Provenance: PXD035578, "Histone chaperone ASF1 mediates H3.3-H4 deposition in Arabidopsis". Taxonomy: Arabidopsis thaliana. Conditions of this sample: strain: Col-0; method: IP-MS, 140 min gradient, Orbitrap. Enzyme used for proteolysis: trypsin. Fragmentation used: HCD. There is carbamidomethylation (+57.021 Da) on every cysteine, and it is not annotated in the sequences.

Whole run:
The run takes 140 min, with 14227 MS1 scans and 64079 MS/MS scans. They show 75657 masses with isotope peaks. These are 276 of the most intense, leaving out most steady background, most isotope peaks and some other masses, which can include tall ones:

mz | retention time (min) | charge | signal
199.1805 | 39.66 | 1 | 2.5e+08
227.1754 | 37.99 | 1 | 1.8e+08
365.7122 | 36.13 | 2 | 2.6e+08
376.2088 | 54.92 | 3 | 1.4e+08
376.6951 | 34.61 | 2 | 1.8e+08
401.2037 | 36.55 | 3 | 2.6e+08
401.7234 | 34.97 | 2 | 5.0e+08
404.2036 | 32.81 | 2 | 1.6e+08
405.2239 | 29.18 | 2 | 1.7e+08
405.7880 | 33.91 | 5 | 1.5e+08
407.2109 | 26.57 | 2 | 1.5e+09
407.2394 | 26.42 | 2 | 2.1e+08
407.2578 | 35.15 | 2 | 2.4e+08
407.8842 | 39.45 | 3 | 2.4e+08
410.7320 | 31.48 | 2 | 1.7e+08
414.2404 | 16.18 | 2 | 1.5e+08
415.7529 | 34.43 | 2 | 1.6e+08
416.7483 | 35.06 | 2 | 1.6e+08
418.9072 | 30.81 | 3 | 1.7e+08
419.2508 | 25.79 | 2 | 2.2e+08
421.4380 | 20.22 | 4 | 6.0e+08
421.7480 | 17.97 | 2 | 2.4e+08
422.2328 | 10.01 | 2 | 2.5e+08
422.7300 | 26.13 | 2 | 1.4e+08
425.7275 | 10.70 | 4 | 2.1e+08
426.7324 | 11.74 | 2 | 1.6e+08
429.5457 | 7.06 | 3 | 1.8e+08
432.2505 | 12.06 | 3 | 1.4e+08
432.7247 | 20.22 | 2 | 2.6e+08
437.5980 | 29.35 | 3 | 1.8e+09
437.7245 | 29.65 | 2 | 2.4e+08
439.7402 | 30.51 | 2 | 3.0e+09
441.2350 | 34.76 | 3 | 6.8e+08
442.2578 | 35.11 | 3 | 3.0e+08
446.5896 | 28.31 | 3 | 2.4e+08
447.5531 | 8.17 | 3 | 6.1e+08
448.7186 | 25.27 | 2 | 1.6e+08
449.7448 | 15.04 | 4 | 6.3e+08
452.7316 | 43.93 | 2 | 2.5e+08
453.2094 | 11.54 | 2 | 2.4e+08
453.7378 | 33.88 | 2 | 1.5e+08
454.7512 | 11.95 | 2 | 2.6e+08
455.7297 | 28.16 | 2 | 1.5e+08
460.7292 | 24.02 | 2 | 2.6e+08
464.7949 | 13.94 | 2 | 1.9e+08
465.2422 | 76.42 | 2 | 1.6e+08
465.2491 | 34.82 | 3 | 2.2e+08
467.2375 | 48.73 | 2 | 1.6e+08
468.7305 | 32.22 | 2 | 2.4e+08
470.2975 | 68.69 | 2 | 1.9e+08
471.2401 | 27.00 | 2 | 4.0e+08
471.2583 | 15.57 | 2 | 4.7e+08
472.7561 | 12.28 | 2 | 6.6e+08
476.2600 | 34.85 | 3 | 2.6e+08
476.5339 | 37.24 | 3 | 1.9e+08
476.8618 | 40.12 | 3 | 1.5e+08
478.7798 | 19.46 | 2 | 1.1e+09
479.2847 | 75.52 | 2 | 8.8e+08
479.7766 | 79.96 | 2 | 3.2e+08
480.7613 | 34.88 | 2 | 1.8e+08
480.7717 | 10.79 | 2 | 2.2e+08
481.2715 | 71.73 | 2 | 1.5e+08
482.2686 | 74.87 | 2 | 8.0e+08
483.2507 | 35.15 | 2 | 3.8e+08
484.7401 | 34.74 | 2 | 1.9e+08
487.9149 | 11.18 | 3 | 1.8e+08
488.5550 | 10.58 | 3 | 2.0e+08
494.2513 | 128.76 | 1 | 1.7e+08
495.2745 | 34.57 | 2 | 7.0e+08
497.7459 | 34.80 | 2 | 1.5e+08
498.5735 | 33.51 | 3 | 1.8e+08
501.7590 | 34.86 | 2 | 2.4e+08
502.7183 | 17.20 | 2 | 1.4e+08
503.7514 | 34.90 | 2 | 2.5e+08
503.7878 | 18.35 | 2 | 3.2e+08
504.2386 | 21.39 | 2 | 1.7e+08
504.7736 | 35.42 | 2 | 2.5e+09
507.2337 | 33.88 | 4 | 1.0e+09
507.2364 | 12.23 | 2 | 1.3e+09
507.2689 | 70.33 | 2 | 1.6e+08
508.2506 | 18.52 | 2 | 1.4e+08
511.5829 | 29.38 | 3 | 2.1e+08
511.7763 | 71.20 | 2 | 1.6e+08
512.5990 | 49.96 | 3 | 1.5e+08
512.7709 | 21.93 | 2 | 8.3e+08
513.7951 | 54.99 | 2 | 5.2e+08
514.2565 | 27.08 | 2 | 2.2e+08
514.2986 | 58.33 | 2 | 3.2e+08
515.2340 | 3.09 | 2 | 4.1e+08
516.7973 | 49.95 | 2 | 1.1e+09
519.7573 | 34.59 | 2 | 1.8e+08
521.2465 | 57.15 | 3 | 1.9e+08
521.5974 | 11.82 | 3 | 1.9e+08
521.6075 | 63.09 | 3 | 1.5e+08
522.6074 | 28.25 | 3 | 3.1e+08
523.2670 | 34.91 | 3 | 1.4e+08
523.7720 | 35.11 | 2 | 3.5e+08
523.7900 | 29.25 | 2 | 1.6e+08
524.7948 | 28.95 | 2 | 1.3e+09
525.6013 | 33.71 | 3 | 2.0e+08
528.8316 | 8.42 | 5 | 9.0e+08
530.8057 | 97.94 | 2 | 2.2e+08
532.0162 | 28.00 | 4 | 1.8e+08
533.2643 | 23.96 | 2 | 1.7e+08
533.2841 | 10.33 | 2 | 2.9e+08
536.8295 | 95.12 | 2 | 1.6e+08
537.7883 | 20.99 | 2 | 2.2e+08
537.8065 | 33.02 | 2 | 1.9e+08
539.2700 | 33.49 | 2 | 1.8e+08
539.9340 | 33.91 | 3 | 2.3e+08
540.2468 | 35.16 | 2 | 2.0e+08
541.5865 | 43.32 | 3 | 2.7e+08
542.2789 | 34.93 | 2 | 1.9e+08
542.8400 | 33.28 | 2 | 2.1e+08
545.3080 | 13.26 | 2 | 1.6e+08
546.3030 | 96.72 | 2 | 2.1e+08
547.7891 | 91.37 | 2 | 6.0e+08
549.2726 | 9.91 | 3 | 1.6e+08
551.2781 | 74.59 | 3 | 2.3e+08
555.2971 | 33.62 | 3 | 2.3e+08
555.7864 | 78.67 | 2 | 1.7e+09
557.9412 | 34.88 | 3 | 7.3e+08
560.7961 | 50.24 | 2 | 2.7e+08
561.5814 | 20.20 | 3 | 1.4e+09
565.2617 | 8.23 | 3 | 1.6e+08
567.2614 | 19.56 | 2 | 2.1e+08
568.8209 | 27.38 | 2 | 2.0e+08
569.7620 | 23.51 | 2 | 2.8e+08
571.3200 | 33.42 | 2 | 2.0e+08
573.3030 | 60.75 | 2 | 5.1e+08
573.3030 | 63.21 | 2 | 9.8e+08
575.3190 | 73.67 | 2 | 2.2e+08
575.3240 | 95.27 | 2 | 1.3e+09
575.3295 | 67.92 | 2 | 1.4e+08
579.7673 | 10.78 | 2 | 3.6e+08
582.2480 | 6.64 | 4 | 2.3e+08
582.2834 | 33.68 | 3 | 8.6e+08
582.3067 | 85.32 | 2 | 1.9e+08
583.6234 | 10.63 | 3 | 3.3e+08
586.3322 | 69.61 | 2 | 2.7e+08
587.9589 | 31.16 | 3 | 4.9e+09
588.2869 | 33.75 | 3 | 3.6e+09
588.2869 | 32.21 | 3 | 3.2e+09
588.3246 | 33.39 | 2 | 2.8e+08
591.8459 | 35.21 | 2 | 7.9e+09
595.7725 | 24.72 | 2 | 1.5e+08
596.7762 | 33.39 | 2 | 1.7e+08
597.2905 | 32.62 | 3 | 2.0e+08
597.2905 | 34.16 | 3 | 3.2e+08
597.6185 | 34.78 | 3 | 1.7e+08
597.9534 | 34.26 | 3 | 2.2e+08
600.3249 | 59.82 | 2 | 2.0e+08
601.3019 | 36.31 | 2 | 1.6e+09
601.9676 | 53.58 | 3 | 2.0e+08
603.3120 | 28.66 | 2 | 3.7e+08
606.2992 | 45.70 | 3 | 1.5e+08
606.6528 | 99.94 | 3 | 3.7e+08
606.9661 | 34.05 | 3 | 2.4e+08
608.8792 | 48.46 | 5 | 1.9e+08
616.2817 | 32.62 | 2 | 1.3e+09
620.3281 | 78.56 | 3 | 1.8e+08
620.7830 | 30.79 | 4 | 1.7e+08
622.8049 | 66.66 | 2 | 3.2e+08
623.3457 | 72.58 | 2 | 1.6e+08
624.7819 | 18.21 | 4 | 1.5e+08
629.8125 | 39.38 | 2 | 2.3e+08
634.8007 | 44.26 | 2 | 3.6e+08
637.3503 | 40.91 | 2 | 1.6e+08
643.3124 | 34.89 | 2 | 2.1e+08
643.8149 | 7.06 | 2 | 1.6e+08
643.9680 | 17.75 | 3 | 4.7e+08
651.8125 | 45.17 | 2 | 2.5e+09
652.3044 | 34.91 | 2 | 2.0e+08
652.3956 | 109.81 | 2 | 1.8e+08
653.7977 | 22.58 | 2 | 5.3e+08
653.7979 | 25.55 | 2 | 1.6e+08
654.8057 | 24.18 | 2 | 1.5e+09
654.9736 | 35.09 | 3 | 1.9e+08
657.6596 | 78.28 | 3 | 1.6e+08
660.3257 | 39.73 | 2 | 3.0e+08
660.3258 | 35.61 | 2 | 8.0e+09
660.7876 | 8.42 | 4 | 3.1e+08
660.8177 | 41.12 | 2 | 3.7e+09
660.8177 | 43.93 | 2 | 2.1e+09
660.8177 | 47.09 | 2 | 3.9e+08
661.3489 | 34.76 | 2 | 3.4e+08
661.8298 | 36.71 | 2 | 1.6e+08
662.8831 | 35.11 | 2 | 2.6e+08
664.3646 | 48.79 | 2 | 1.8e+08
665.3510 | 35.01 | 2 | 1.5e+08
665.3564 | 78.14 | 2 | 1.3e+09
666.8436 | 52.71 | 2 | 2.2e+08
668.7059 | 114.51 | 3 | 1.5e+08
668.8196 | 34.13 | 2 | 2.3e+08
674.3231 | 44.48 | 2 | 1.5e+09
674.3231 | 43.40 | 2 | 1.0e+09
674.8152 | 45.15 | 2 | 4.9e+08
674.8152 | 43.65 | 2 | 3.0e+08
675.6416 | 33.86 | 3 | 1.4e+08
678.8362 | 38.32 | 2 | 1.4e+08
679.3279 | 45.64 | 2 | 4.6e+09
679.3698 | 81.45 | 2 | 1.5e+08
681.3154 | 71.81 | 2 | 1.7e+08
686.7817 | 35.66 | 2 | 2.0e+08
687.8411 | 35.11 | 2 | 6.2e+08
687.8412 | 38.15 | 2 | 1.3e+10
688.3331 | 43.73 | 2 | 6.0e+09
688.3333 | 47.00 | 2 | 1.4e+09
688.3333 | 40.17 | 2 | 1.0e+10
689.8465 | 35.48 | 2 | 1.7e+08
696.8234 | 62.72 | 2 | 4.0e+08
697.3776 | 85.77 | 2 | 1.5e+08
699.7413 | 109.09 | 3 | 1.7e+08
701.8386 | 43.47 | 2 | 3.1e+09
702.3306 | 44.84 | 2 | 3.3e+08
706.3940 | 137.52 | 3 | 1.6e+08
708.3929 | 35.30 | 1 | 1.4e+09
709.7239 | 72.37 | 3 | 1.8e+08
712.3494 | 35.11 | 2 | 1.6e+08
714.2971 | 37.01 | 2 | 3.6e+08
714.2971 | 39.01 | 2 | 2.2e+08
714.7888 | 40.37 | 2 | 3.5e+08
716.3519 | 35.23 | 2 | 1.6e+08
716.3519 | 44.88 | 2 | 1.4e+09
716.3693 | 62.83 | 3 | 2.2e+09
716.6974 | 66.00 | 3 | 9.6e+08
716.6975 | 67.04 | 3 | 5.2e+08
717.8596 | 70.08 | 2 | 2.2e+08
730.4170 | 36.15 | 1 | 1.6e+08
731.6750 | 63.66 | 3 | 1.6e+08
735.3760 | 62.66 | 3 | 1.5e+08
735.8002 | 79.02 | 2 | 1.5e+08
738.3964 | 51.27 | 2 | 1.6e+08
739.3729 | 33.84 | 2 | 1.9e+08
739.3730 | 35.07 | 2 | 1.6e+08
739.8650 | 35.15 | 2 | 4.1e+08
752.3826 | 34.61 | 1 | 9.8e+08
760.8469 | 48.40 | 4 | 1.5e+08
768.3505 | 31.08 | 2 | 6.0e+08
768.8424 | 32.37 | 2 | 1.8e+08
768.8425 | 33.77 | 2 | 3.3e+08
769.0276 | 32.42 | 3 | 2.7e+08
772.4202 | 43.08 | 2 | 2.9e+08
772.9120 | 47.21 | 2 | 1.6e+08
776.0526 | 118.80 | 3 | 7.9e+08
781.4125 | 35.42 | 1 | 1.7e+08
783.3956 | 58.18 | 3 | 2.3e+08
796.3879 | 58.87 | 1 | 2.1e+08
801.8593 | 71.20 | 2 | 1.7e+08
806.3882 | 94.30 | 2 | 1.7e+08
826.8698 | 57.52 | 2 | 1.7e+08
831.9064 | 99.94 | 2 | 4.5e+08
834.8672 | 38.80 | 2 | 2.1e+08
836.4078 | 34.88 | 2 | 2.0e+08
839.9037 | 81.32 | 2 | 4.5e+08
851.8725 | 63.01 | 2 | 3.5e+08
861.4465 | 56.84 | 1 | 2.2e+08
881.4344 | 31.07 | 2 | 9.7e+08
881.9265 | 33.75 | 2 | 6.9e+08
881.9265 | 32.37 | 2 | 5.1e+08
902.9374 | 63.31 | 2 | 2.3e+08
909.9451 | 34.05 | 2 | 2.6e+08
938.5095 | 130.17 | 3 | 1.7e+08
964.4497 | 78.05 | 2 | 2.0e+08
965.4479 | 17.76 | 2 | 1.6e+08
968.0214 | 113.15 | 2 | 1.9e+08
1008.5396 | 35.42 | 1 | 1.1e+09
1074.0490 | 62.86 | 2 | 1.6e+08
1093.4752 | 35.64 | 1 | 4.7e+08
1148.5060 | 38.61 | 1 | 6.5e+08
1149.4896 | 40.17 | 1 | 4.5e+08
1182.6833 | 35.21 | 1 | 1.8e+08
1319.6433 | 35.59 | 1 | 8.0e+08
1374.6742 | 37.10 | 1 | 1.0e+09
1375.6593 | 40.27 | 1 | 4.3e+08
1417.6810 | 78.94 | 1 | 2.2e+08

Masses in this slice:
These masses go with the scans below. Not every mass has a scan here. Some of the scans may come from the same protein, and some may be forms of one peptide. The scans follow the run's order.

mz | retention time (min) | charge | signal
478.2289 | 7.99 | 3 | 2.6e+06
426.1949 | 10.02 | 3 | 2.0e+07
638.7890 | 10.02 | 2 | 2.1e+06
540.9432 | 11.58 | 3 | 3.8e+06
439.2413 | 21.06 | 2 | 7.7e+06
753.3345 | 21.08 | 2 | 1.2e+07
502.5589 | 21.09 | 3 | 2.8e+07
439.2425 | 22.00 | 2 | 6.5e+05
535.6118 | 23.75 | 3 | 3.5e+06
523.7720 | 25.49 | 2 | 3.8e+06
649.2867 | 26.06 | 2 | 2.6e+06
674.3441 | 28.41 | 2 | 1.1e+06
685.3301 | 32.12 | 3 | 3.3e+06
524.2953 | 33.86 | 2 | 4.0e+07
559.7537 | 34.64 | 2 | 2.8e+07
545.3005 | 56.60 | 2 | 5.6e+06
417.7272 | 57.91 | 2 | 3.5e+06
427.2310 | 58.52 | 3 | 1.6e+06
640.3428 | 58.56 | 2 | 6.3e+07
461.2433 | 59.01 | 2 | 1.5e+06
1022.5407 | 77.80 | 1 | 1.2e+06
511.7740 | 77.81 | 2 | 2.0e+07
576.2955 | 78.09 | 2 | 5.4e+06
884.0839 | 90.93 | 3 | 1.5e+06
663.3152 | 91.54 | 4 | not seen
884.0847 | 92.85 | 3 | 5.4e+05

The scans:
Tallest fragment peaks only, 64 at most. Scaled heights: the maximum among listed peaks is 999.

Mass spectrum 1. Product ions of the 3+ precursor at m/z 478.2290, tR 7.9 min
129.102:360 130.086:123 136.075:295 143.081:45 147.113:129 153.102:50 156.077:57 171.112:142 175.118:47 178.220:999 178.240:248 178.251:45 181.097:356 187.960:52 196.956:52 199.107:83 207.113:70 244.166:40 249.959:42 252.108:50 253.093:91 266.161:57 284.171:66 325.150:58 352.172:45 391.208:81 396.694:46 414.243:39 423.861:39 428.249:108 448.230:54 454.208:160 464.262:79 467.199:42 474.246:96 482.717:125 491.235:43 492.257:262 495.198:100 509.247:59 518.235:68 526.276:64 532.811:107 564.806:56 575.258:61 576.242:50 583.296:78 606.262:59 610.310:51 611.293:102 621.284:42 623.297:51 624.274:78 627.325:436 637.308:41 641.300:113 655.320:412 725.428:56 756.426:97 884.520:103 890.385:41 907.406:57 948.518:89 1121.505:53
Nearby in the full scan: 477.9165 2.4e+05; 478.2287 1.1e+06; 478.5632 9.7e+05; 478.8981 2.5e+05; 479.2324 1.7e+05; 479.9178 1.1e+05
Match: RSFTYHDGANHK
Probability correct: 99%
Alternative assignments: nothing close
Identified fragments: {"129.102": "y1-H2O", "130.086": "y1-NH3", "136.075": "imm(Y)", "147.113": "y1", "266.161": "y2-H2O", "284.171": "y2", "391.208": "b3", "396.694": "b6^2", "454.208": "b7^2", "464.262": "a4", "474.246": "b4-H2O", "482.717": "b8^2", "492.257": "b4", "509.247": "y5-NH3", "518.235": "b9^2", "526.276": "y5", "575.258": "b10^2", "624.274": "y6-NH3", "627.325": "a5", "637.308": "b5-H2O", "641.300": "y6", "655.320": "b5", "890.385": "b7-NH3", "907.406": "b7"}

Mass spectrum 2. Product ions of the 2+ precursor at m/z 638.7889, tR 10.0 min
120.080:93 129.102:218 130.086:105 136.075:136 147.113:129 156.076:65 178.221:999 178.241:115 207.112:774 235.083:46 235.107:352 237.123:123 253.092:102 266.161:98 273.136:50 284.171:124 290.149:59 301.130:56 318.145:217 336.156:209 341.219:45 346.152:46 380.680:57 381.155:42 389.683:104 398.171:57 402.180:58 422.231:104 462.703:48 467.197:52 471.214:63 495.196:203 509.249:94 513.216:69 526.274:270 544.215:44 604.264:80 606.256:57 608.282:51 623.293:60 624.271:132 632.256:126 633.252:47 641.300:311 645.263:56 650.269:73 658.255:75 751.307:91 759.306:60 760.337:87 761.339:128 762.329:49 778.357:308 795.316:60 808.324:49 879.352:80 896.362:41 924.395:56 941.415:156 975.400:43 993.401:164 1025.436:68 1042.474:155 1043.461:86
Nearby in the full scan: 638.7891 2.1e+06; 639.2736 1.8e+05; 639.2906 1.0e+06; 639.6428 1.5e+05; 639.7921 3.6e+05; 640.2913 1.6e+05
Relative to scan 1, the neutral mass is about 156.10 Da lighter. Recurring here: scan 1's y1, y2, y5 and y6. Shifted by that mass: scan 1's b3 to 235.107 (b2 here), b4 to 336.156 (b3 here), b7 to 751.307 (b6 here).
Match: SFTYHDGANHK
Probability correct: 99%
Alternative assignments: nothing close
Identified fragments: {"120.080": "imm(F)", "129.102": "y1-H2O", "130.086": "y1-NH3", "136.075": "imm(Y)", "147.113": "y1", "207.112": "a2", "235.107": "b2", "253.092": "int. HD", "266.161": "y2-H2O", "273.136": "int. YH-CO", "284.171": "y2", "301.130": "int. YH", "318.145": "b3-H2O", "336.156": "b3", "380.680": "y7-H2O^2", "389.683": "y7^2", "402.180": "int. TYH", "462.703": "y8-NH3^2", "471.214": "y8^2", "509.249": "y5-NH3", "526.274": "y5", "623.293": "y6-H2O", "624.271": "y6-NH3", "641.300": "y6", "751.307": "b6", "761.339": "y7-NH3", "778.357": "y7", "808.324": "b7", "924.395": "y8-NH3", "941.415": "y8", "975.400": "b9-H2O", "993.401": "b9", "1025.436": "y9-NH3", "1042.474": "y9"}

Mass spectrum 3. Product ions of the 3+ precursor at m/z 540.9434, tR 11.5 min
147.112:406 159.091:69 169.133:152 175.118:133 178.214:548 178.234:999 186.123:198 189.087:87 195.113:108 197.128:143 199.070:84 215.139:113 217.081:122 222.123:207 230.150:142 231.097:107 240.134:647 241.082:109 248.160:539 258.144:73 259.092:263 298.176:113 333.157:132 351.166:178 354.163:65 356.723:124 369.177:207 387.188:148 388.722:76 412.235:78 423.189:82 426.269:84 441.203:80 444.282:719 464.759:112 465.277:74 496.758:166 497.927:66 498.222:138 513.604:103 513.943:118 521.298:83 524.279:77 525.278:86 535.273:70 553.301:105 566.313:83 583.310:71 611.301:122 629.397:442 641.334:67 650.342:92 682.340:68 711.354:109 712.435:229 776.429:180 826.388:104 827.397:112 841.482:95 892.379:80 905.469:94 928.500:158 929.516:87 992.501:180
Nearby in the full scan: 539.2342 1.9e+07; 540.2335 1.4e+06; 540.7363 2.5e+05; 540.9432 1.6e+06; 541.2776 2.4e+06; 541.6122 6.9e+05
Match: EKEELSEM[+15.9949]GKPVTK
Probability correct: 99%
Alternative assignments: nothing close
Identified fragments: {"147.112": "y1", "169.133": "int. PV-CO", "186.123": "int. GK", "189.087": "int. SE-CO", "197.128": "int. PV", "199.070": "int. SE-H2O", "217.081": "int. SE", "230.150": "a2", "231.097": "int. EE-CO", "240.134": "b2-H2O", "241.082": "int. EE-H2O", "248.160": "y2", "258.144": "b2", "259.092": "int. EE", "298.176": "int. PVT", "333.157": "int. M[+15.9949]GK", "356.723": "y7-CH4SO^2", "369.177": "b3-H2O", "387.188": "b3", "388.722": "y7^2", "426.269": "y4-H2O", "444.282": "y4", "464.759": "y9-CH4SO^2", "496.758": "y9^2", "497.927": "y13^3", "498.222": "b4-H2O", "521.298": "y10-CH4SO^2", "535.273": "prec-NH3^3", "553.301": "y10^2", "611.301": "b5-H2O", "629.397": "y6", "650.342": "y12-CH4SO^2", "682.340": "y12^2", "712.435": "y7-CH4SO", "776.429": "y7", "841.482": "y8-CH4SO", "905.469": "y8", "992.501": "y9"}

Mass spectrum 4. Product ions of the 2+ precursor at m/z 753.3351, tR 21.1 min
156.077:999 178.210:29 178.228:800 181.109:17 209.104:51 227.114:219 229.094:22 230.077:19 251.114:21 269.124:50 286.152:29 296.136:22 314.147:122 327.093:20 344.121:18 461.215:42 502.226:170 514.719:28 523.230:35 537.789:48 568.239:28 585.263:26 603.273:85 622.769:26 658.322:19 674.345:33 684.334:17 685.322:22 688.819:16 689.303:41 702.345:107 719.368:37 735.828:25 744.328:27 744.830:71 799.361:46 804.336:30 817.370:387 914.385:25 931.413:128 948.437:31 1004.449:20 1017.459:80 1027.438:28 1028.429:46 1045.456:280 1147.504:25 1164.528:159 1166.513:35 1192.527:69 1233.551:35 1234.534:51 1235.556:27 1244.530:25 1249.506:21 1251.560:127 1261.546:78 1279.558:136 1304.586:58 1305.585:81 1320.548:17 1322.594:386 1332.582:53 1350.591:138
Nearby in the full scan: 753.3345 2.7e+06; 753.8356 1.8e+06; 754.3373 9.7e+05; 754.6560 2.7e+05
Match: ERTDTVDNNFSAH
Probability correct: 99%
Alternative assignments: nothing close
Identified fragments: {"156.077": "y1", "209.104": "y2-H2O", "227.114": "y2", "229.094": "int. NN", "230.077": "int. DN", "269.124": "b2-NH3", "286.152": "b2", "296.136": "y3-H2O", "314.147": "y3", "344.121": "int. DNN", "461.215": "y4", "502.226": "b4", "514.719": "b9-NH3^2", "523.230": "b9^2", "585.263": "b5-H2O", "603.273": "b5", "674.345": "a6", "684.334": "b6-H2O", "685.322": "b6-NH3", "688.819": "y12^2", "689.303": "y6", "702.345": "b6", "744.328": "prec-H2O^2", "744.830": "prec-NH3^2", "799.361": "b7-H2O", "804.336": "y7", "817.370": "b7", "914.385": "b8-NH3", "931.413": "b8", "1004.449": "y9", "1017.459": "a9", "1027.438": "b9-H2O", "1028.429": "b9-NH3", "1045.456": "b9", "1164.528": "a10", "1192.527": "b10", "1251.560": "a11", "1261.546": "b11-H2O", "1279.558": "b11", "1322.594": "a12", "1332.582": "b12-H2O", "1350.591": "b12"}

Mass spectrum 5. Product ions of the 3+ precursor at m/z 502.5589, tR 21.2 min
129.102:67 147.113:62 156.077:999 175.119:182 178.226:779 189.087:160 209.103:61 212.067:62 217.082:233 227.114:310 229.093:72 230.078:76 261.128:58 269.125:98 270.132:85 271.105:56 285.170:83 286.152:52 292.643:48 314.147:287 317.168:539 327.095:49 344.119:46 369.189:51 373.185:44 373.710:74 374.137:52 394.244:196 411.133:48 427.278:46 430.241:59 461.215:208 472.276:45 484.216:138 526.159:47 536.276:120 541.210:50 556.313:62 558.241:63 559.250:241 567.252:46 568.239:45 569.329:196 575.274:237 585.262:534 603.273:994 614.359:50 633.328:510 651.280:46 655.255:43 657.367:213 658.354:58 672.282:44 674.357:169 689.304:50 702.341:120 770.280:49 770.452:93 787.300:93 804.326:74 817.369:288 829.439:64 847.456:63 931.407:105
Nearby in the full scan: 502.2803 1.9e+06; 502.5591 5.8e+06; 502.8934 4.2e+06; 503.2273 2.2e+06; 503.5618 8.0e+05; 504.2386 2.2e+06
The same neutral mass as scan 4, at another charge and at about the same time. Recurring here: scan 4's b7, b8, y1, y2, y3, y4, y6 and y7.
Match: ERTDTVDNNFSAH
Probability correct: 99%
Alternative assignments: nothing close
Identified fragments: {"156.077": "y1", "189.087": "int. TD-CO", "209.103": "y2-H2O", "217.082": "int. TD", "227.114": "y2", "229.093": "int. NN", "230.078": "int. DN", "269.125": "b2-NH3", "286.152": "b2", "314.147": "y3", "344.119": "int. DNN", "369.189": "b3-H2O", "373.185": "int. RTD", "461.215": "y4", "484.216": "b4-H2O", "575.274": "a5", "585.262": "b5-H2O", "603.273": "b5", "689.304": "y6", "702.341": "b6", "787.300": "y7-NH3", "804.326": "y7", "817.369": "b7", "931.407": "b8"}

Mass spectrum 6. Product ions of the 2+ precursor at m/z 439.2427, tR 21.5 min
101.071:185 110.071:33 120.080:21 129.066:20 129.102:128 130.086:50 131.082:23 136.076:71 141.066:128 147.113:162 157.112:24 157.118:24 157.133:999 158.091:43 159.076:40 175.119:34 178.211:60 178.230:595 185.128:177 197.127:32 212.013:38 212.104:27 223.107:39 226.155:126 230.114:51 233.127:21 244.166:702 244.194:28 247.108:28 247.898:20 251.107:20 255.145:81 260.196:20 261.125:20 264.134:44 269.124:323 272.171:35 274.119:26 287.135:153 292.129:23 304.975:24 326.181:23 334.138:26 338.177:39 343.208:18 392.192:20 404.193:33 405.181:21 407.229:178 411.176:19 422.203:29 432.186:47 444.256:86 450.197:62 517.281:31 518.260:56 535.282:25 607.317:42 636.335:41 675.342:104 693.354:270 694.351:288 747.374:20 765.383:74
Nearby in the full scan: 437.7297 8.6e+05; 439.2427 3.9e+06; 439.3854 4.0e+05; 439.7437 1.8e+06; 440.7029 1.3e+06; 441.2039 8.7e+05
Match: ALGTQYPK
Probability correct: 99%
Alternative assignments: nothing close
Identified fragments: {"101.071": "imm(Q)", "129.102": "y1-H2O", "130.086": "y1-NH3", "131.082": "int. GT-CO", "136.076": "imm(Y)", "141.066": "int. GT-H2O", "147.113": "y1", "157.133": "a2", "159.076": "int. GT", "185.128": "b2", "212.104": "int. TQ-H2O", "226.155": "y2-H2O", "230.114": "int. TQ", "233.127": "int. YP-CO", "244.166": "y2", "261.125": "int. YP", "264.134": "int. QY-CO", "269.124": "int. GTQ-H2O", "287.135": "int. GTQ", "292.129": "int. QY", "338.177": "y6-H2O^2", "407.229": "y3", "450.197": "int. GTQY", "517.281": "y4-H2O", "518.260": "y4-NH3", "535.282": "y4", "636.335": "y5", "675.342": "y6-H2O", "693.354": "y6"}

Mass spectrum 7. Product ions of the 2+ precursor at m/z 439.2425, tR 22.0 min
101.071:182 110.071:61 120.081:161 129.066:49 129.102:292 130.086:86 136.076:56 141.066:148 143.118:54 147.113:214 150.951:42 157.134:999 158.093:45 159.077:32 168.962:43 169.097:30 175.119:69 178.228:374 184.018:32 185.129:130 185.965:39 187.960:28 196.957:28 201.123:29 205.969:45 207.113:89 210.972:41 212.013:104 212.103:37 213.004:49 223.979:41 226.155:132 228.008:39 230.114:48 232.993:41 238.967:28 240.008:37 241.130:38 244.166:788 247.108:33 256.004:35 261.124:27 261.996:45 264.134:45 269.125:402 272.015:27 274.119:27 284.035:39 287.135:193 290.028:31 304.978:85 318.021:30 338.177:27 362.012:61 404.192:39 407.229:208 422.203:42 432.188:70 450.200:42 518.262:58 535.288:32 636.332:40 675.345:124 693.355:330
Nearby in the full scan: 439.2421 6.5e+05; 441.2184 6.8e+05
Same precursor as scan 6 and at about the same time. Shared peaks include scan 6's b2, y1, y2, y3, y4, y5 and y6.
Match: ALGTQYPK
Probability correct: 99%
Alternative assignments: nothing close
Identified fragments: {"101.071": "imm(Q)", "129.102": "y1-H2O", "130.086": "y1-NH3", "136.076": "imm(Y)", "141.066": "int. GT-H2O", "147.113": "y1", "157.134": "a2", "159.077": "int. GT", "185.129": "b2", "212.103": "int. TQ-H2O", "226.155": "y2-H2O", "230.114": "int. TQ", "244.166": "y2", "261.124": "int. YP", "269.125": "int. GTQ-H2O", "287.135": "int. GTQ", "338.177": "y6-H2O^2", "407.229": "y3", "450.200": "int. GTQY", "518.262": "y4-NH3", "535.288": "y4", "636.332": "y5", "675.345": "y6-H2O", "693.355": "y6"}

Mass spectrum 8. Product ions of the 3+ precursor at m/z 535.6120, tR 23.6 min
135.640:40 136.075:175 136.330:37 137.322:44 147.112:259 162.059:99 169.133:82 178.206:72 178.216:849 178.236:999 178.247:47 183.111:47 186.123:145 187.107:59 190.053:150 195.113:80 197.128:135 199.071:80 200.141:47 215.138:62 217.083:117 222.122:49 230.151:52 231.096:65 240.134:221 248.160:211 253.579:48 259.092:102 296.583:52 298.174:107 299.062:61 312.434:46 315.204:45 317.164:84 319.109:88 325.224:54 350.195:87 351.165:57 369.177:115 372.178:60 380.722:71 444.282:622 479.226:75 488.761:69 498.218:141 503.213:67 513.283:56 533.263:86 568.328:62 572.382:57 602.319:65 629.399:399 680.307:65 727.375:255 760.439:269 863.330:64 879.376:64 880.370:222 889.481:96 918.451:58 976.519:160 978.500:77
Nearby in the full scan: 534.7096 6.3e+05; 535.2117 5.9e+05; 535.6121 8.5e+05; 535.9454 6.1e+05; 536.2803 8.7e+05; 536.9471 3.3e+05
Relative to scan 3, the neutral mass is about 15.99 Da lighter. The peaks in common include scan 3's y1, y2, y4 and y6. Shifted by that mass, divided by the ion's charge: scan 3's y7 to 760.439, y7^2 to 380.722, y8 to 889.481, y9 to 976.519, y9^2 to 488.761.
Match: EKEELSEMGKPVTK
Probability correct: 99%
Alternative assignments: nothing close
Identified fragments: {"147.112": "y1", "230.151": "a2", "240.134": "b2-H2O", "248.160": "y2", "298.174": "int. PVT", "315.204": "y6^2", "317.164": "int. MGK", "325.224": "int. KPV", "369.177": "b3-H2O", "372.178": "int. EEL", "380.722": "y7^2", "444.282": "y4", "488.761": "y9^2", "498.218": "b4-H2O", "572.382": "y5", "629.399": "y6", "760.439": "y7", "889.481": "y8", "976.519": "y9"}

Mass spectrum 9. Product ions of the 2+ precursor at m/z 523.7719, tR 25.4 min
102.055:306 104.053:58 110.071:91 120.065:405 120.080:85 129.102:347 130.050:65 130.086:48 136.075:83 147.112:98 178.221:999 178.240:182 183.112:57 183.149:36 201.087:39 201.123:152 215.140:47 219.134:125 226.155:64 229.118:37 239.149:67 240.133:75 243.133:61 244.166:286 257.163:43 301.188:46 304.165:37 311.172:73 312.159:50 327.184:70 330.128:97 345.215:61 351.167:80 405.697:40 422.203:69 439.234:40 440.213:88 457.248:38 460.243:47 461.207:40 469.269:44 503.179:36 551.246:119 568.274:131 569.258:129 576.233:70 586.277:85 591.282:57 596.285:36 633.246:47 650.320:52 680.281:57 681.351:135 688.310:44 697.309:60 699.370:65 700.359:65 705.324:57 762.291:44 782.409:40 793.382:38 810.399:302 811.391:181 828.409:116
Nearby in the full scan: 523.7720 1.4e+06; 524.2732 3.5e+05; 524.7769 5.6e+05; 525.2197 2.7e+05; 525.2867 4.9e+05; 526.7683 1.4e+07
Match: QKAEEIEVT
Probability correct: 99%
Alternative assignments: nothing close
Identified fragments: {"102.055": "y1-H2O", "120.065": "y1", "201.123": "y2-H2O", "219.134": "y2", "239.149": "b2-H2O", "240.133": "b2-NH3", "257.163": "b2", "311.172": "b3-NH3", "330.128": "int. AEE", "405.697": "b7-H2O^2", "439.234": "b4-H2O", "440.213": "b4-NH3", "457.248": "b4", "568.274": "b5-H2O", "569.258": "b5-NH3", "586.277": "b5", "681.351": "b6-H2O", "699.370": "b6", "810.399": "b7-H2O", "811.391": "b7-NH3", "828.409": "b7"}

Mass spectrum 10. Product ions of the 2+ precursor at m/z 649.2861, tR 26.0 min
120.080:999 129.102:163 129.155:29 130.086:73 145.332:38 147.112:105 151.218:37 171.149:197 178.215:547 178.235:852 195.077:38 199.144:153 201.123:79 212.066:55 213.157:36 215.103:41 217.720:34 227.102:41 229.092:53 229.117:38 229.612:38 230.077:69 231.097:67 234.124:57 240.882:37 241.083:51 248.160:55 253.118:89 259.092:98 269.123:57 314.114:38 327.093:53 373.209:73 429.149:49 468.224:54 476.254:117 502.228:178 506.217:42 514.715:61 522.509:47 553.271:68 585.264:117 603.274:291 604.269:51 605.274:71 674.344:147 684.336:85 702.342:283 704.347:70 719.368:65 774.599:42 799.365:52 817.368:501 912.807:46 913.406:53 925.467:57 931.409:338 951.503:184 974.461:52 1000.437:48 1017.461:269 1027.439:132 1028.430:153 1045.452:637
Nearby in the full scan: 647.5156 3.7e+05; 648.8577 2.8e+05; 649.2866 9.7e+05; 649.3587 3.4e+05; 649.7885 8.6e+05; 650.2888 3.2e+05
Compared with scan 5, the neutral mass is about 208.10 Da lighter. The peaks in common include scan 5's b5, b6, b7 and b8. Moved by the same mass: that scan's y4 to 253.118 (y2 here).
Match: ERTDTVDNNFS
Probability correct: 99%
Alternative assignments: nothing close
Identified fragments: {"120.080": "imm(F)", "201.123": "int. TV", "215.103": "int. VD", "229.092": "int. NN", "230.077": "int. DN", "253.118": "y2", "269.123": "b2-NH3", "502.228": "b4", "514.715": "b9-NH3^2", "585.264": "b5-H2O", "603.274": "b5", "674.344": "a6", "684.336": "b6-H2O", "702.342": "b6", "799.365": "b7-H2O", "817.368": "b7", "913.406": "b8-H2O", "931.409": "b8", "1017.461": "a9", "1027.439": "b9-H2O", "1028.430": "b9-NH3", "1045.452": "b9"}

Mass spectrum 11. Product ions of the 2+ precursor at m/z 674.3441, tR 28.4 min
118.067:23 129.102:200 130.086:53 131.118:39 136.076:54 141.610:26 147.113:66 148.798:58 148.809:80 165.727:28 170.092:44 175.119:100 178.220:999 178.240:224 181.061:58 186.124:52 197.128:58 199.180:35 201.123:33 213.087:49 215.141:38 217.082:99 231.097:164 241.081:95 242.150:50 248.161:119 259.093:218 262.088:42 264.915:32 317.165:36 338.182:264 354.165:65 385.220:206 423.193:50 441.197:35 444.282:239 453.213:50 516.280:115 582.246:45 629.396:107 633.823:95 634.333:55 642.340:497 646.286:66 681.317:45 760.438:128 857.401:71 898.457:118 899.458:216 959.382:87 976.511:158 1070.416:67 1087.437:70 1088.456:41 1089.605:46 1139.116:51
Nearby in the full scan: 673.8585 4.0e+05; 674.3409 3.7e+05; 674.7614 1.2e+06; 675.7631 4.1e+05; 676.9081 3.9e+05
Relative to scan 8, the neutral mass is about 257.14 Da lighter. Shared peaks include scan 8's y1, y2, y4, y6, y7 and y9.
Match: EELSEMGKPVTK
Probability correct: 99%
Alternative assignments: nothing close
Identified fragments: {"129.102": "y1-H2O", "130.086": "y1-NH3", "147.113": "y1", "231.097": "a2", "241.081": "b2-H2O", "248.161": "y2", "259.093": "b2", "317.165": "int. MGK", "354.165": "b3-H2O", "441.197": "b4-H2O", "444.282": "y4", "629.396": "y6", "760.438": "y7", "976.511": "y9", "1089.605": "y10"}

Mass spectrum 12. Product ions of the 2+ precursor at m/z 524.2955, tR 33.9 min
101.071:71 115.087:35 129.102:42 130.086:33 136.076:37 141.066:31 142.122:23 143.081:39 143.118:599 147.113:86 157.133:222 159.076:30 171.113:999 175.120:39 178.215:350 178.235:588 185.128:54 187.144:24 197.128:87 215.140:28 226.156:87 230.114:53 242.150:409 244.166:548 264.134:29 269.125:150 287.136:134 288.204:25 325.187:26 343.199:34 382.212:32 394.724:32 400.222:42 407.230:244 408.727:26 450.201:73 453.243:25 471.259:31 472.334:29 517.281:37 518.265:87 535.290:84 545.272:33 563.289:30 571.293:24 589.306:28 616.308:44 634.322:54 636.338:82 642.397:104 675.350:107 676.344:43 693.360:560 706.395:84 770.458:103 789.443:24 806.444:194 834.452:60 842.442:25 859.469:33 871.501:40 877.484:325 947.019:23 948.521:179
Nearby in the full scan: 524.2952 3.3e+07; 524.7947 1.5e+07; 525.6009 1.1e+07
Relative to scan 6, this peptide measures about 170.11 Da heavier. Recurring here: that scan's y1, y2, y3, y4, y5 and y6.
Match: VAALGTQYPK
Probability correct: 99%
Alternative assignments: nothing close
Identified fragments: {"101.071": "imm(Q)", "115.087": "int. AA-CO", "129.102": "y1-H2O", "130.086": "y1-NH3", "136.076": "imm(Y)", "141.066": "int. GT-H2O", "143.081": "int. AA", "143.118": "a2", "147.113": "y1", "157.133": "int. AL-CO", "159.076": "int. GT", "171.113": "b2", "185.128": "int. AL", "226.156": "y2-H2O", "230.114": "int. TQ", "242.150": "b3", "244.166": "y2", "269.125": "int. GTQ-H2O", "287.136": "int. GTQ", "343.199": "int. ALGT", "394.724": "y7-H2O^2", "400.222": "int. LGTQ", "407.230": "y3", "450.201": "int. GTQY", "517.281": "y4-H2O", "518.265": "y4-NH3", "535.290": "y4", "636.338": "y5", "675.350": "y6-H2O", "693.360": "y6", "806.444": "y7", "859.469": "y8-H2O", "877.484": "y8", "948.521": "y9"}

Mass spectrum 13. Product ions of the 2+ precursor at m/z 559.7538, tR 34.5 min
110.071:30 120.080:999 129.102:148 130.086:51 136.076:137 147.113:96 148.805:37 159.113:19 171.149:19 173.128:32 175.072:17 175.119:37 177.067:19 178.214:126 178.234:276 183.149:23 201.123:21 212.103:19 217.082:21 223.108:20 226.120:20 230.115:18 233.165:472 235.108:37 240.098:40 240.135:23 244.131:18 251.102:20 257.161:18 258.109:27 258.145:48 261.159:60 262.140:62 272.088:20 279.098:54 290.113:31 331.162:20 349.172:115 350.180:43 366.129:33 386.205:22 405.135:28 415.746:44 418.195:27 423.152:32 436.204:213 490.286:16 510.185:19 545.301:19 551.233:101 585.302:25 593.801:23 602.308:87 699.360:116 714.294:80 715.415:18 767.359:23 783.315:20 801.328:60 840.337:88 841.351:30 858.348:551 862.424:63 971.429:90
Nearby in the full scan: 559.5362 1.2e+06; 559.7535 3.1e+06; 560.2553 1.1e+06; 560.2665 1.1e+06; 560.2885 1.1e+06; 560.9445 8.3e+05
Match: FLGSYDSSDK
Probability correct: 99%
Alternative assignments: nothing close
Identified fragments: {"120.080": "imm(F)", "129.102": "y1-H2O", "130.086": "y1-NH3", "136.076": "imm(Y)", "147.113": "y1", "175.072": "int. SS", "223.108": "int. SY-CO", "233.165": "a2", "240.135": "int. LGS-H2O", "244.131": "y2-H2O", "251.102": "int. SY", "258.145": "int. LGS", "261.159": "b2", "262.140": "y2", "279.098": "int. YD", "331.162": "y3-H2O", "349.172": "y3", "366.129": "int. SYD", "418.195": "y4-H2O", "423.152": "int. GSYD", "436.204": "y4", "551.233": "y5", "714.294": "y6", "783.315": "y7-H2O", "801.328": "y7", "840.337": "y8-H2O", "858.348": "y8", "971.429": "y9"}

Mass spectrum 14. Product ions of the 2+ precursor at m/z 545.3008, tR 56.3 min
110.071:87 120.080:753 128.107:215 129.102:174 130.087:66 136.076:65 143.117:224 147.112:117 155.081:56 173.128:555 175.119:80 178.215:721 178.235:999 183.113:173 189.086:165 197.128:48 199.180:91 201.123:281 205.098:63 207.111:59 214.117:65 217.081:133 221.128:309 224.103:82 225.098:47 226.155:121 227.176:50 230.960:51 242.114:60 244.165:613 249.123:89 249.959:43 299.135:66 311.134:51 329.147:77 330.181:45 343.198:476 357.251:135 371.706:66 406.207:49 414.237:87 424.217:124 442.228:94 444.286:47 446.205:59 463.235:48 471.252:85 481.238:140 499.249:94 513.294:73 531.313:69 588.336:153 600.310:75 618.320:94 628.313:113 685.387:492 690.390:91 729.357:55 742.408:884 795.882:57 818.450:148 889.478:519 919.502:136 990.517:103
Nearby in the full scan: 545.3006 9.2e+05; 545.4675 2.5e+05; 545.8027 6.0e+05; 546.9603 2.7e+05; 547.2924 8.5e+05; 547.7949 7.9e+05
Match: VTFGPGSSLPK
Probability correct: 99%
Alternative assignments: nothing close
Identified fragments: {"120.080": "imm(F)", "129.102": "y1-H2O", "130.087": "y1-NH3", "147.112": "y1", "155.081": "int. GP", "173.128": "a2", "183.113": "b2-H2O", "201.123": "b2", "205.098": "int. FG", "221.128": "int. TF-CO", "224.103": "int. PGS-H2O", "226.155": "y2-H2O", "242.114": "int. PGS", "244.165": "y2", "249.123": "int. TF", "299.135": "int. GPGS", "329.147": "int. PGSS", "330.181": "b3-H2O", "343.198": "y7^2", "357.251": "y3", "371.706": "y8^2", "442.228": "int. PGSSL", "444.286": "y4", "531.313": "y5", "588.336": "y6", "628.313": "b7-H2O", "685.387": "y7", "742.408": "y8", "889.478": "y9", "990.517": "y10"}

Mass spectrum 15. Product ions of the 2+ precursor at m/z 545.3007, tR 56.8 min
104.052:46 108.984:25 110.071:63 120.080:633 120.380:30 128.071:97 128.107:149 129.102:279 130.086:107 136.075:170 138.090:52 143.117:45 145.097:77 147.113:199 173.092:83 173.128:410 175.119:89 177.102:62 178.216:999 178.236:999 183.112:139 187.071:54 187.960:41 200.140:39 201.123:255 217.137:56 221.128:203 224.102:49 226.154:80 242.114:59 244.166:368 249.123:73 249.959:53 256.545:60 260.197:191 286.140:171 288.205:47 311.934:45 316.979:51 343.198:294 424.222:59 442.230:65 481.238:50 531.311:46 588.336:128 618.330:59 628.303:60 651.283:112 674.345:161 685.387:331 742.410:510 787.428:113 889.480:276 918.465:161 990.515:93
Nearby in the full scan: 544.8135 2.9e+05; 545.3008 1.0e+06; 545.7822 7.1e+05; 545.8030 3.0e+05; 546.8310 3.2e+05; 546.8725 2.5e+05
The same precursor as scan 14 and at about the same time. Recurring here: that scan's y2, y5, y6, y7, y7^2, y8, y9 and y10.
Match: VTFGPGSSLPK
Probability correct: 99%
Alternative assignments: nothing close
Identified fragments: {"120.080": "imm(F)", "129.102": "y1-H2O", "130.086": "y1-NH3", "147.113": "y1", "173.128": "a2", "183.112": "b2-H2O", "201.123": "b2", "221.128": "int. TF-CO", "224.102": "int. PGS-H2O", "226.154": "y2-H2O", "242.114": "int. PGS", "244.166": "y2", "249.123": "int. TF", "343.198": "y7^2", "442.230": "int. PGSSL", "531.311": "y5", "588.336": "y6", "628.303": "b7-H2O", "685.387": "y7", "742.410": "y8", "889.480": "y9", "990.515": "y10"}

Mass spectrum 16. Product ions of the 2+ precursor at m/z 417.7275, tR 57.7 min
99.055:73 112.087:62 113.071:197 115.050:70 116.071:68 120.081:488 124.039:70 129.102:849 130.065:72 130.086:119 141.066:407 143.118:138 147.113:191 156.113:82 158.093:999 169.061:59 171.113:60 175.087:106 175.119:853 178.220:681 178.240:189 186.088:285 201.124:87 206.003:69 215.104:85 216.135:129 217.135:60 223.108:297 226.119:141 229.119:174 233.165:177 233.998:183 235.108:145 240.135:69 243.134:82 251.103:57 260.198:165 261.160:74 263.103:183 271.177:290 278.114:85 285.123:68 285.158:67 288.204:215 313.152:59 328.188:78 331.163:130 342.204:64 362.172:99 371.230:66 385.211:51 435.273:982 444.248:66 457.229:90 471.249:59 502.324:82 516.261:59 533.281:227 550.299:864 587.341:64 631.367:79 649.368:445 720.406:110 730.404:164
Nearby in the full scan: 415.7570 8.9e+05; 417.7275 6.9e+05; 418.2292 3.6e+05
Match: NAVDFLR
Probability correct: 99%
Alternative assignments: nothing close
Identified fragments: {"112.087": "imm(R-NH3)", "120.081": "imm(F)", "143.118": "int. AV-CO", "158.093": "a2", "169.061": "b2-NH3", "171.113": "int. AV", "175.119": "y1", "186.088": "b2", "215.104": "int. VD", "233.165": "int. FL-CO", "235.108": "int. DF-CO", "261.160": "int. FL", "263.103": "int. DF", "271.177": "y2-NH3", "285.158": "b3", "288.204": "y2", "362.172": "int. VDF", "435.273": "y3", "550.299": "y4", "649.368": "y5", "720.406": "y6"}

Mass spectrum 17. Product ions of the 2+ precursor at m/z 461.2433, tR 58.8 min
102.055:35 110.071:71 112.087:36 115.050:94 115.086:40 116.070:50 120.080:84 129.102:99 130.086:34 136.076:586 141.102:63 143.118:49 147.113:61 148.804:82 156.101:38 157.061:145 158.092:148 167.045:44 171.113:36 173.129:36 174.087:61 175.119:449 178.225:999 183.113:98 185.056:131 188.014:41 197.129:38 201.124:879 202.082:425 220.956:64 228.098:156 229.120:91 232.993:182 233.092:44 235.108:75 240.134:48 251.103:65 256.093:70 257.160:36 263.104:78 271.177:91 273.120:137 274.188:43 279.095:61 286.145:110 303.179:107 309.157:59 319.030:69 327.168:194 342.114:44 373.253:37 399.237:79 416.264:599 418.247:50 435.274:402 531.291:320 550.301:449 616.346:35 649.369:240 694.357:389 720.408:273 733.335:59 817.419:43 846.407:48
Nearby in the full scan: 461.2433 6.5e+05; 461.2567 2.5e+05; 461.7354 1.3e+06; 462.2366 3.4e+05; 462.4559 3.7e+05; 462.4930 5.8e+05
Against scan 16, the neutral mass is about 87.03 Da heavier. Recurring here: scan 16's y1, y3, y4, y5 and y6. Moved by the same mass: scan 16's b2 to 273.120 (b3 here).
Match: SNAVDFLR
Probability correct: 99%
Alternative assignments: nothing close
Identified fragments: {"112.087": "imm(R-NH3)", "120.080": "imm(F)", "158.092": "y1-NH3", "174.087": "a2", "175.119": "y1", "185.056": "b2-NH3", "202.082": "b2", "256.093": "b3-NH3", "271.177": "y2-NH3", "273.120": "b3", "418.247": "y3-NH3", "435.274": "y3", "550.301": "y4", "649.369": "y5", "720.408": "y6", "817.419": "y7-NH3"}

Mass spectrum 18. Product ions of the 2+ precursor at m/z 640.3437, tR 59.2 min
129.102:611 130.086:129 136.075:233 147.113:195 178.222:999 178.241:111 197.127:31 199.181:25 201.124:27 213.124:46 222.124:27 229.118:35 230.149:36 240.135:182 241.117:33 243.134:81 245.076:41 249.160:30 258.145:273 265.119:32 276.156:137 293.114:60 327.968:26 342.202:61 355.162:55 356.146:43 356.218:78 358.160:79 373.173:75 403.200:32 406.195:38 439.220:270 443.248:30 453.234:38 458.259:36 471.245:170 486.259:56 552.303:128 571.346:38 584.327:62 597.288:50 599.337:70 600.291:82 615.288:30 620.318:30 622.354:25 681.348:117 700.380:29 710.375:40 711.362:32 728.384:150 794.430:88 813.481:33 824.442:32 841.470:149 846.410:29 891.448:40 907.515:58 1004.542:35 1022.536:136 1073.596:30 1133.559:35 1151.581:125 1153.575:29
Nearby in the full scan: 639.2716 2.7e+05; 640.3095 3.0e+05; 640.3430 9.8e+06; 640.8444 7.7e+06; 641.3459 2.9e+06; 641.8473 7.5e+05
Match: KEDLIEIYEK
Probability correct: 99%
Alternative assignments: nothing close
Identified fragments: {"129.102": "y1-H2O", "130.086": "y1-NH3", "136.075": "imm(Y)", "147.113": "y1", "201.124": "int. DL-CO", "229.118": "int. DL", "230.149": "a2", "240.135": "b2-H2O", "241.117": "b2-NH3", "243.134": "int. IE", "245.076": "int. ED", "258.145": "b2", "265.119": "int. YE-CO", "276.156": "y2", "293.114": "int. YE", "342.202": "int. DLI", "355.162": "b3-H2O", "356.146": "b3-NH3", "356.218": "int. LIE", "358.160": "int. EDL", "373.173": "b3", "406.195": "int. EIY", "439.220": "y3", "458.259": "a4", "471.245": "int. EDLI", "486.259": "b4", "552.303": "y4", "571.346": "a5", "599.337": "b5", "681.348": "y5", "710.375": "b6-H2O", "711.362": "b6-NH3", "728.384": "b6", "794.430": "y6", "824.442": "b7-NH3", "841.470": "b7", "907.515": "y7", "1004.542": "b8", "1022.536": "y8", "1133.559": "b9", "1151.581": "y9"}

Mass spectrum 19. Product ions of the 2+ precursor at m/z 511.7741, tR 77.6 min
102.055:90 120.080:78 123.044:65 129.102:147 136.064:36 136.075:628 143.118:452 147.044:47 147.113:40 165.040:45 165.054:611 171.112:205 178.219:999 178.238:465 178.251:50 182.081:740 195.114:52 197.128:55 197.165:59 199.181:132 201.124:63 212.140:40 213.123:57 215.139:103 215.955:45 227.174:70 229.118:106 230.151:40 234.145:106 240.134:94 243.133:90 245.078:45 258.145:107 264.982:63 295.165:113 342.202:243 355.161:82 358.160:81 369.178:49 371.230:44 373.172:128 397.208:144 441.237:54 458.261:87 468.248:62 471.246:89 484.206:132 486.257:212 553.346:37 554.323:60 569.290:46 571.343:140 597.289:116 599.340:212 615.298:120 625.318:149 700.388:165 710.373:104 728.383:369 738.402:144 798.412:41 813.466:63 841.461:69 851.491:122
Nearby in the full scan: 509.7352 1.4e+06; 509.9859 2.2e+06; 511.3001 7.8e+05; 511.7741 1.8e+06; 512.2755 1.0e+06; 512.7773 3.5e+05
Against scan 18, this peptide measures about 257.14 Da lighter. Shared peaks include that scan's b2, b3, b4, b5, b6 and b7. Moved by the same mass: scan 18's y3 to 182.081 (y1 here), y4 to 295.165 (y2 here).
Match: KEDLIEIY
Probability correct: 99%
Alternative assignments: nothing close
Identified fragments: {"102.055": "imm(E)", "136.075": "imm(Y)", "182.081": "y1", "230.151": "a2", "240.134": "b2-H2O", "258.145": "b2", "295.165": "y2", "342.202": "int. DLI", "355.161": "b3-H2O", "358.160": "int. EDL", "373.172": "b3", "458.261": "a4", "468.248": "b4-H2O", "471.246": "int. EDLI", "486.257": "b4", "571.343": "a5", "599.340": "b5", "700.388": "a6", "710.373": "b6-H2O", "728.383": "b6", "813.466": "a7", "841.461": "b7"}

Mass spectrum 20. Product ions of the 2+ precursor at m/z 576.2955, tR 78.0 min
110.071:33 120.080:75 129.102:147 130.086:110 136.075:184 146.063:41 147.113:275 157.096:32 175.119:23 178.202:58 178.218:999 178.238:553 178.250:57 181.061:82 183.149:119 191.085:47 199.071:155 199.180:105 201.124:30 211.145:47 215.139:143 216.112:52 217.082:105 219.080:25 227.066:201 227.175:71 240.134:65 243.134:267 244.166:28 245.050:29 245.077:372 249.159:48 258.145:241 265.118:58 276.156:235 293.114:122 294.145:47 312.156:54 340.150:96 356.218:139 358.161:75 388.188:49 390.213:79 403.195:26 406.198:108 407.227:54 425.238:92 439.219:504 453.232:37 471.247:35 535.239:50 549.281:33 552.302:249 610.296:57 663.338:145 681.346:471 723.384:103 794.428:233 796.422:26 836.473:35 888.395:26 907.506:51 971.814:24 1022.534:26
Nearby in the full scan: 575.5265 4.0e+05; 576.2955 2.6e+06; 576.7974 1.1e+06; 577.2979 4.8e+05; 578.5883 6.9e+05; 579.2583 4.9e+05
Compared with scan 18, the neutral mass is about 128.10 Da lighter. Recurring here: scan 18's y1, y2, y3, y4, y5, y6, y7 and y8. Shifted by that mass: that scan's b3 to 245.077 (b2 here), b4 to 358.161 (b3 here), b5 to 471.247 (b4 here).
Match: EDLIEIYEK
Probability correct: 99%
Alternative assignments: nothing close
Identified fragments: {"129.102": "y1-H2O", "130.086": "y1-NH3", "136.075": "imm(Y)", "147.113": "y1", "199.180": "int. LI-CO", "215.139": "int. IE-CO", "217.082": "a2", "227.066": "b2-H2O", "227.175": "int. LI", "243.134": "int. IE", "245.077": "b2", "258.145": "y2-H2O", "265.118": "int. YE-CO", "276.156": "y2", "293.114": "int. YE", "340.150": "b3-H2O", "356.218": "int. LIE", "358.161": "b3", "388.188": "int. EIY-H2O", "406.198": "int. EIY", "439.219": "y3", "453.232": "b4-H2O", "471.247": "b4", "535.239": "int. EIYE", "552.302": "y4", "663.338": "y5-H2O", "681.346": "y5", "794.428": "y6", "907.506": "y7", "1022.534": "y8"}

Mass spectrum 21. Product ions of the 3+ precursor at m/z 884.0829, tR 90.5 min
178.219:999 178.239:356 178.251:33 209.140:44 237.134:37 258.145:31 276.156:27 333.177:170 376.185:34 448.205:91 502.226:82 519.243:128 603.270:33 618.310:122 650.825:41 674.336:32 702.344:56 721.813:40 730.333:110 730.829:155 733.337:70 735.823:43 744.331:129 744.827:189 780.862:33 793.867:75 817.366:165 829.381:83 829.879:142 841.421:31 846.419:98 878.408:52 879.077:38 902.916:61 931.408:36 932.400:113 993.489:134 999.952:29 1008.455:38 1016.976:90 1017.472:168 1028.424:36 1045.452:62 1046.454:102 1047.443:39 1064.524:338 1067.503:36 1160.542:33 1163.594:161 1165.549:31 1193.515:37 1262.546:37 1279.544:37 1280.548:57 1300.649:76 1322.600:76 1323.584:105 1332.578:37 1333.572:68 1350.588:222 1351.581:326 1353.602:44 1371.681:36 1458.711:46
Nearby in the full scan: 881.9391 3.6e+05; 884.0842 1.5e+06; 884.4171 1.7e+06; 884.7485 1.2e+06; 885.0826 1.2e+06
Compared with scan 4, the neutral mass is about 1144.57 Da heavier. Recurring here: that scan's b4, b5, b6, b7, b8, b9, b11 and b12. Shifted by that mass: scan 4's y1 to 1300.649 (y12 here), y2 to 1371.681 (y13 here), y3 to 1458.711 (y14 here).
Match: ERTDTVDNNFSAHVAFLDVADGEK
Probability correct: 98%
Alternative assignments: nothing close
Identified fragments: {"209.140": "int. HV-CO", "237.134": "int. HV", "258.145": "y2-H2O", "276.156": "y2", "333.177": "y3", "376.185": "int. FLD", "448.205": "y4", "502.226": "b4", "519.243": "y5", "603.270": "b5", "618.310": "y6", "650.825": "y12^2", "702.344": "b6", "733.337": "y7", "735.823": "b13-NH3^2", "744.331": "b13^2", "744.827": "b13^2 iso1", "793.867": "b14^2", "817.366": "b7", "829.381": "b15^2", "829.879": "b15^2 iso1", "846.419": "y8", "878.408": "prec-NH3^3", "902.916": "b16^2", "931.408": "b8", "993.489": "y9", "1008.455": "b18-NH3^2", "1016.976": "b18^2", "1017.472": "b18^2 iso1", "1028.424": "b9-NH3", "1045.452": "b9", "1064.524": "y10", "1163.594": "y11", "1262.546": "b11-NH3", "1279.544": "b11", "1280.548": "b11 iso1", "1300.649": "y12", "1322.600": "a12", "1332.578": "b12-H2O", "1333.572": "b12-NH3", "1350.588": "b12", "1351.581": "b12 iso1", "1371.681": "y13", "1458.711": "y14"}

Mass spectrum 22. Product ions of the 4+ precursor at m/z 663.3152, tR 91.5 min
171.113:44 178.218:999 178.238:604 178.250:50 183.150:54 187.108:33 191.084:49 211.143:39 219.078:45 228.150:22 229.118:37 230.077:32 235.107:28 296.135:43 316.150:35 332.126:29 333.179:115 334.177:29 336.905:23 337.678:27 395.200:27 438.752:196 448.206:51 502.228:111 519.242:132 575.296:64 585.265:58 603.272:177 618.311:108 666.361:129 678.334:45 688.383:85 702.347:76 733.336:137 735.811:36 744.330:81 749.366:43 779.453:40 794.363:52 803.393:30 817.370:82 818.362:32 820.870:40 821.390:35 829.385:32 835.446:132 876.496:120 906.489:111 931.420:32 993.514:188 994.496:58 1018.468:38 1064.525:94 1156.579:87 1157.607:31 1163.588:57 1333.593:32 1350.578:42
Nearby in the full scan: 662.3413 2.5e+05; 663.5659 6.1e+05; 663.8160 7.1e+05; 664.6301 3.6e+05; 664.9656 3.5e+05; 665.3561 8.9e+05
The same neutral mass as scan 21, at another charge. Shared peaks include scan 21's b15^2, y3, y4, y5, y6, y7, y10 and y11.
Match: ERTDTVDNNFSAHVAFLDVADGEK
Probability correct: 99%
Alternative assignments: nothing close
Identified fragments: {"296.135": "int. SAH", "316.150": "y3-NH3", "333.179": "y3", "448.206": "y4", "502.228": "b4", "519.242": "y5", "585.265": "b5-H2O", "603.272": "b5", "618.311": "y6", "702.347": "b6", "733.336": "y7", "735.811": "b13-NH3^2", "744.330": "b13^2", "803.393": "y15^2", "817.370": "b7", "820.870": "b15-NH3^2", "829.385": "b15^2", "931.420": "b8", "1064.525": "y10", "1163.588": "y11", "1350.578": "b12"}

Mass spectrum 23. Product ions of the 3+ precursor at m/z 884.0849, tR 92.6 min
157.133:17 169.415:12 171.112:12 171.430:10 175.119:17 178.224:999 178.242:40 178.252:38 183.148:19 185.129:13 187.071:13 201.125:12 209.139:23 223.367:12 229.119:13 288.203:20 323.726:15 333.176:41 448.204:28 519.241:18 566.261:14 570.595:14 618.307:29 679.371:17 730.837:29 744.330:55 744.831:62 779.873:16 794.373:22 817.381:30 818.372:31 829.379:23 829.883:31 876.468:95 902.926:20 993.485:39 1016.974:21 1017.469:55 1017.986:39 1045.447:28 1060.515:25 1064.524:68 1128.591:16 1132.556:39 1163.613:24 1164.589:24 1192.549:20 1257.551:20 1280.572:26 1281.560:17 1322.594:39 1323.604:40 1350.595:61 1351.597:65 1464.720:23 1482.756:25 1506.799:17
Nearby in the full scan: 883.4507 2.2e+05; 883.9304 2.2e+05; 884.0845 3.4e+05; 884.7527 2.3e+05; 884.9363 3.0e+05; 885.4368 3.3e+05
The same neutral mass as scan 22, in a different charge state. The peaks in common include scan 22's b13^2, b15^2, y3, y4, y5, y6, y10 and y11.
Match: ERTDTVDNNFSAHVAFLDVADGEK
Probability correct: 90%
Alternative assignments: nothing close
Identified fragments: {"333.176": "y3", "448.204": "y4", "519.241": "y5", "618.307": "y6", "744.330": "b13^2", "744.831": "b13^2 iso1", "817.381": "b7", "829.379": "b15^2", "829.883": "b15^2 iso1", "902.926": "b16^2", "993.485": "y9", "1016.974": "b18^2", "1045.447": "b9", "1064.524": "y10", "1163.613": "y11", "1322.594": "a12", "1323.604": "a12 iso1", "1350.595": "b12", "1351.597": "b12 iso1"}

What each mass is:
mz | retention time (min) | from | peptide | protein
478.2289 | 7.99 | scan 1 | RSFTYHDGANHK | PDP3
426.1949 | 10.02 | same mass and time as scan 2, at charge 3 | SFTYHDGANHK | PDP3
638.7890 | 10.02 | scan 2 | SFTYHDGANHK | PDP3
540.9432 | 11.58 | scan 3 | EKEELSEM[+15.9949]GKPVTK | PDP3
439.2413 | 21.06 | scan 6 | ALGTQYPK | PDP3
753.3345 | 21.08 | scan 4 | ERTDTVDNNFSAH | PDP3
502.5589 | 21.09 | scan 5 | ERTDTVDNNFSAH | PDP3
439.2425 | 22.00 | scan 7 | ALGTQYPK | PDP3
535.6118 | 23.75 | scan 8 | EKEELSEMGKPVTK | PDP3
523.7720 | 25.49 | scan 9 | QKAEEIEVT | PDP3
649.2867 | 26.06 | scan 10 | ERTDTVDNNFS | PDP3
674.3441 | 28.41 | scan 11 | EELSEMGKPVTK | PDP3
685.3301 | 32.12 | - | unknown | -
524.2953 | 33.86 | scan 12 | VAALGTQYPK | PDP3
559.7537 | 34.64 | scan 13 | FLGSYDSSDK | PDP3
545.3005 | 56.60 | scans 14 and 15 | VTFGPGSSLPK | PDP3
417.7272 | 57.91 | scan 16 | NAVDFLR | PDP3
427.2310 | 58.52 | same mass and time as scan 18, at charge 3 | KEDLIEIYEK | PDP3
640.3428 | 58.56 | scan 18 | KEDLIEIYEK | PDP3
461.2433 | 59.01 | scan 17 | SNAVDFLR | PDP3
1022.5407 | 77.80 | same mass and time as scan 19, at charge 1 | KEDLIEIY | PDP3
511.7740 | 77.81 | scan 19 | KEDLIEIY | PDP3
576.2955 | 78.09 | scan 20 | EDLIEIYEK | PDP3
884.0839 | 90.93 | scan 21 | ERTDTVDNNFSAHVAFLDVADGEK | PDP3
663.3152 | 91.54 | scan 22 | ERTDTVDNNFSAHVAFLDVADGEK | PDP3
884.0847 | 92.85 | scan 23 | ERTDTVDNNFSAHVAFLDVADGEK | PDP3

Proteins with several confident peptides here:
- Scans 1, 2, 3, 4, 5, 6, 7, 8, 9, 10, 11, 12, 13, 14, 15, 16, 17, 18, 19, 20, 21, 22 and 23: 17 peptides of PWWP domain-containing protein 3 (PDP3, Q9FNE4). These scans cover residues 613-620, 634-643, 659-694, 707-715, 868-888 and 895-918 of its 1008 residues.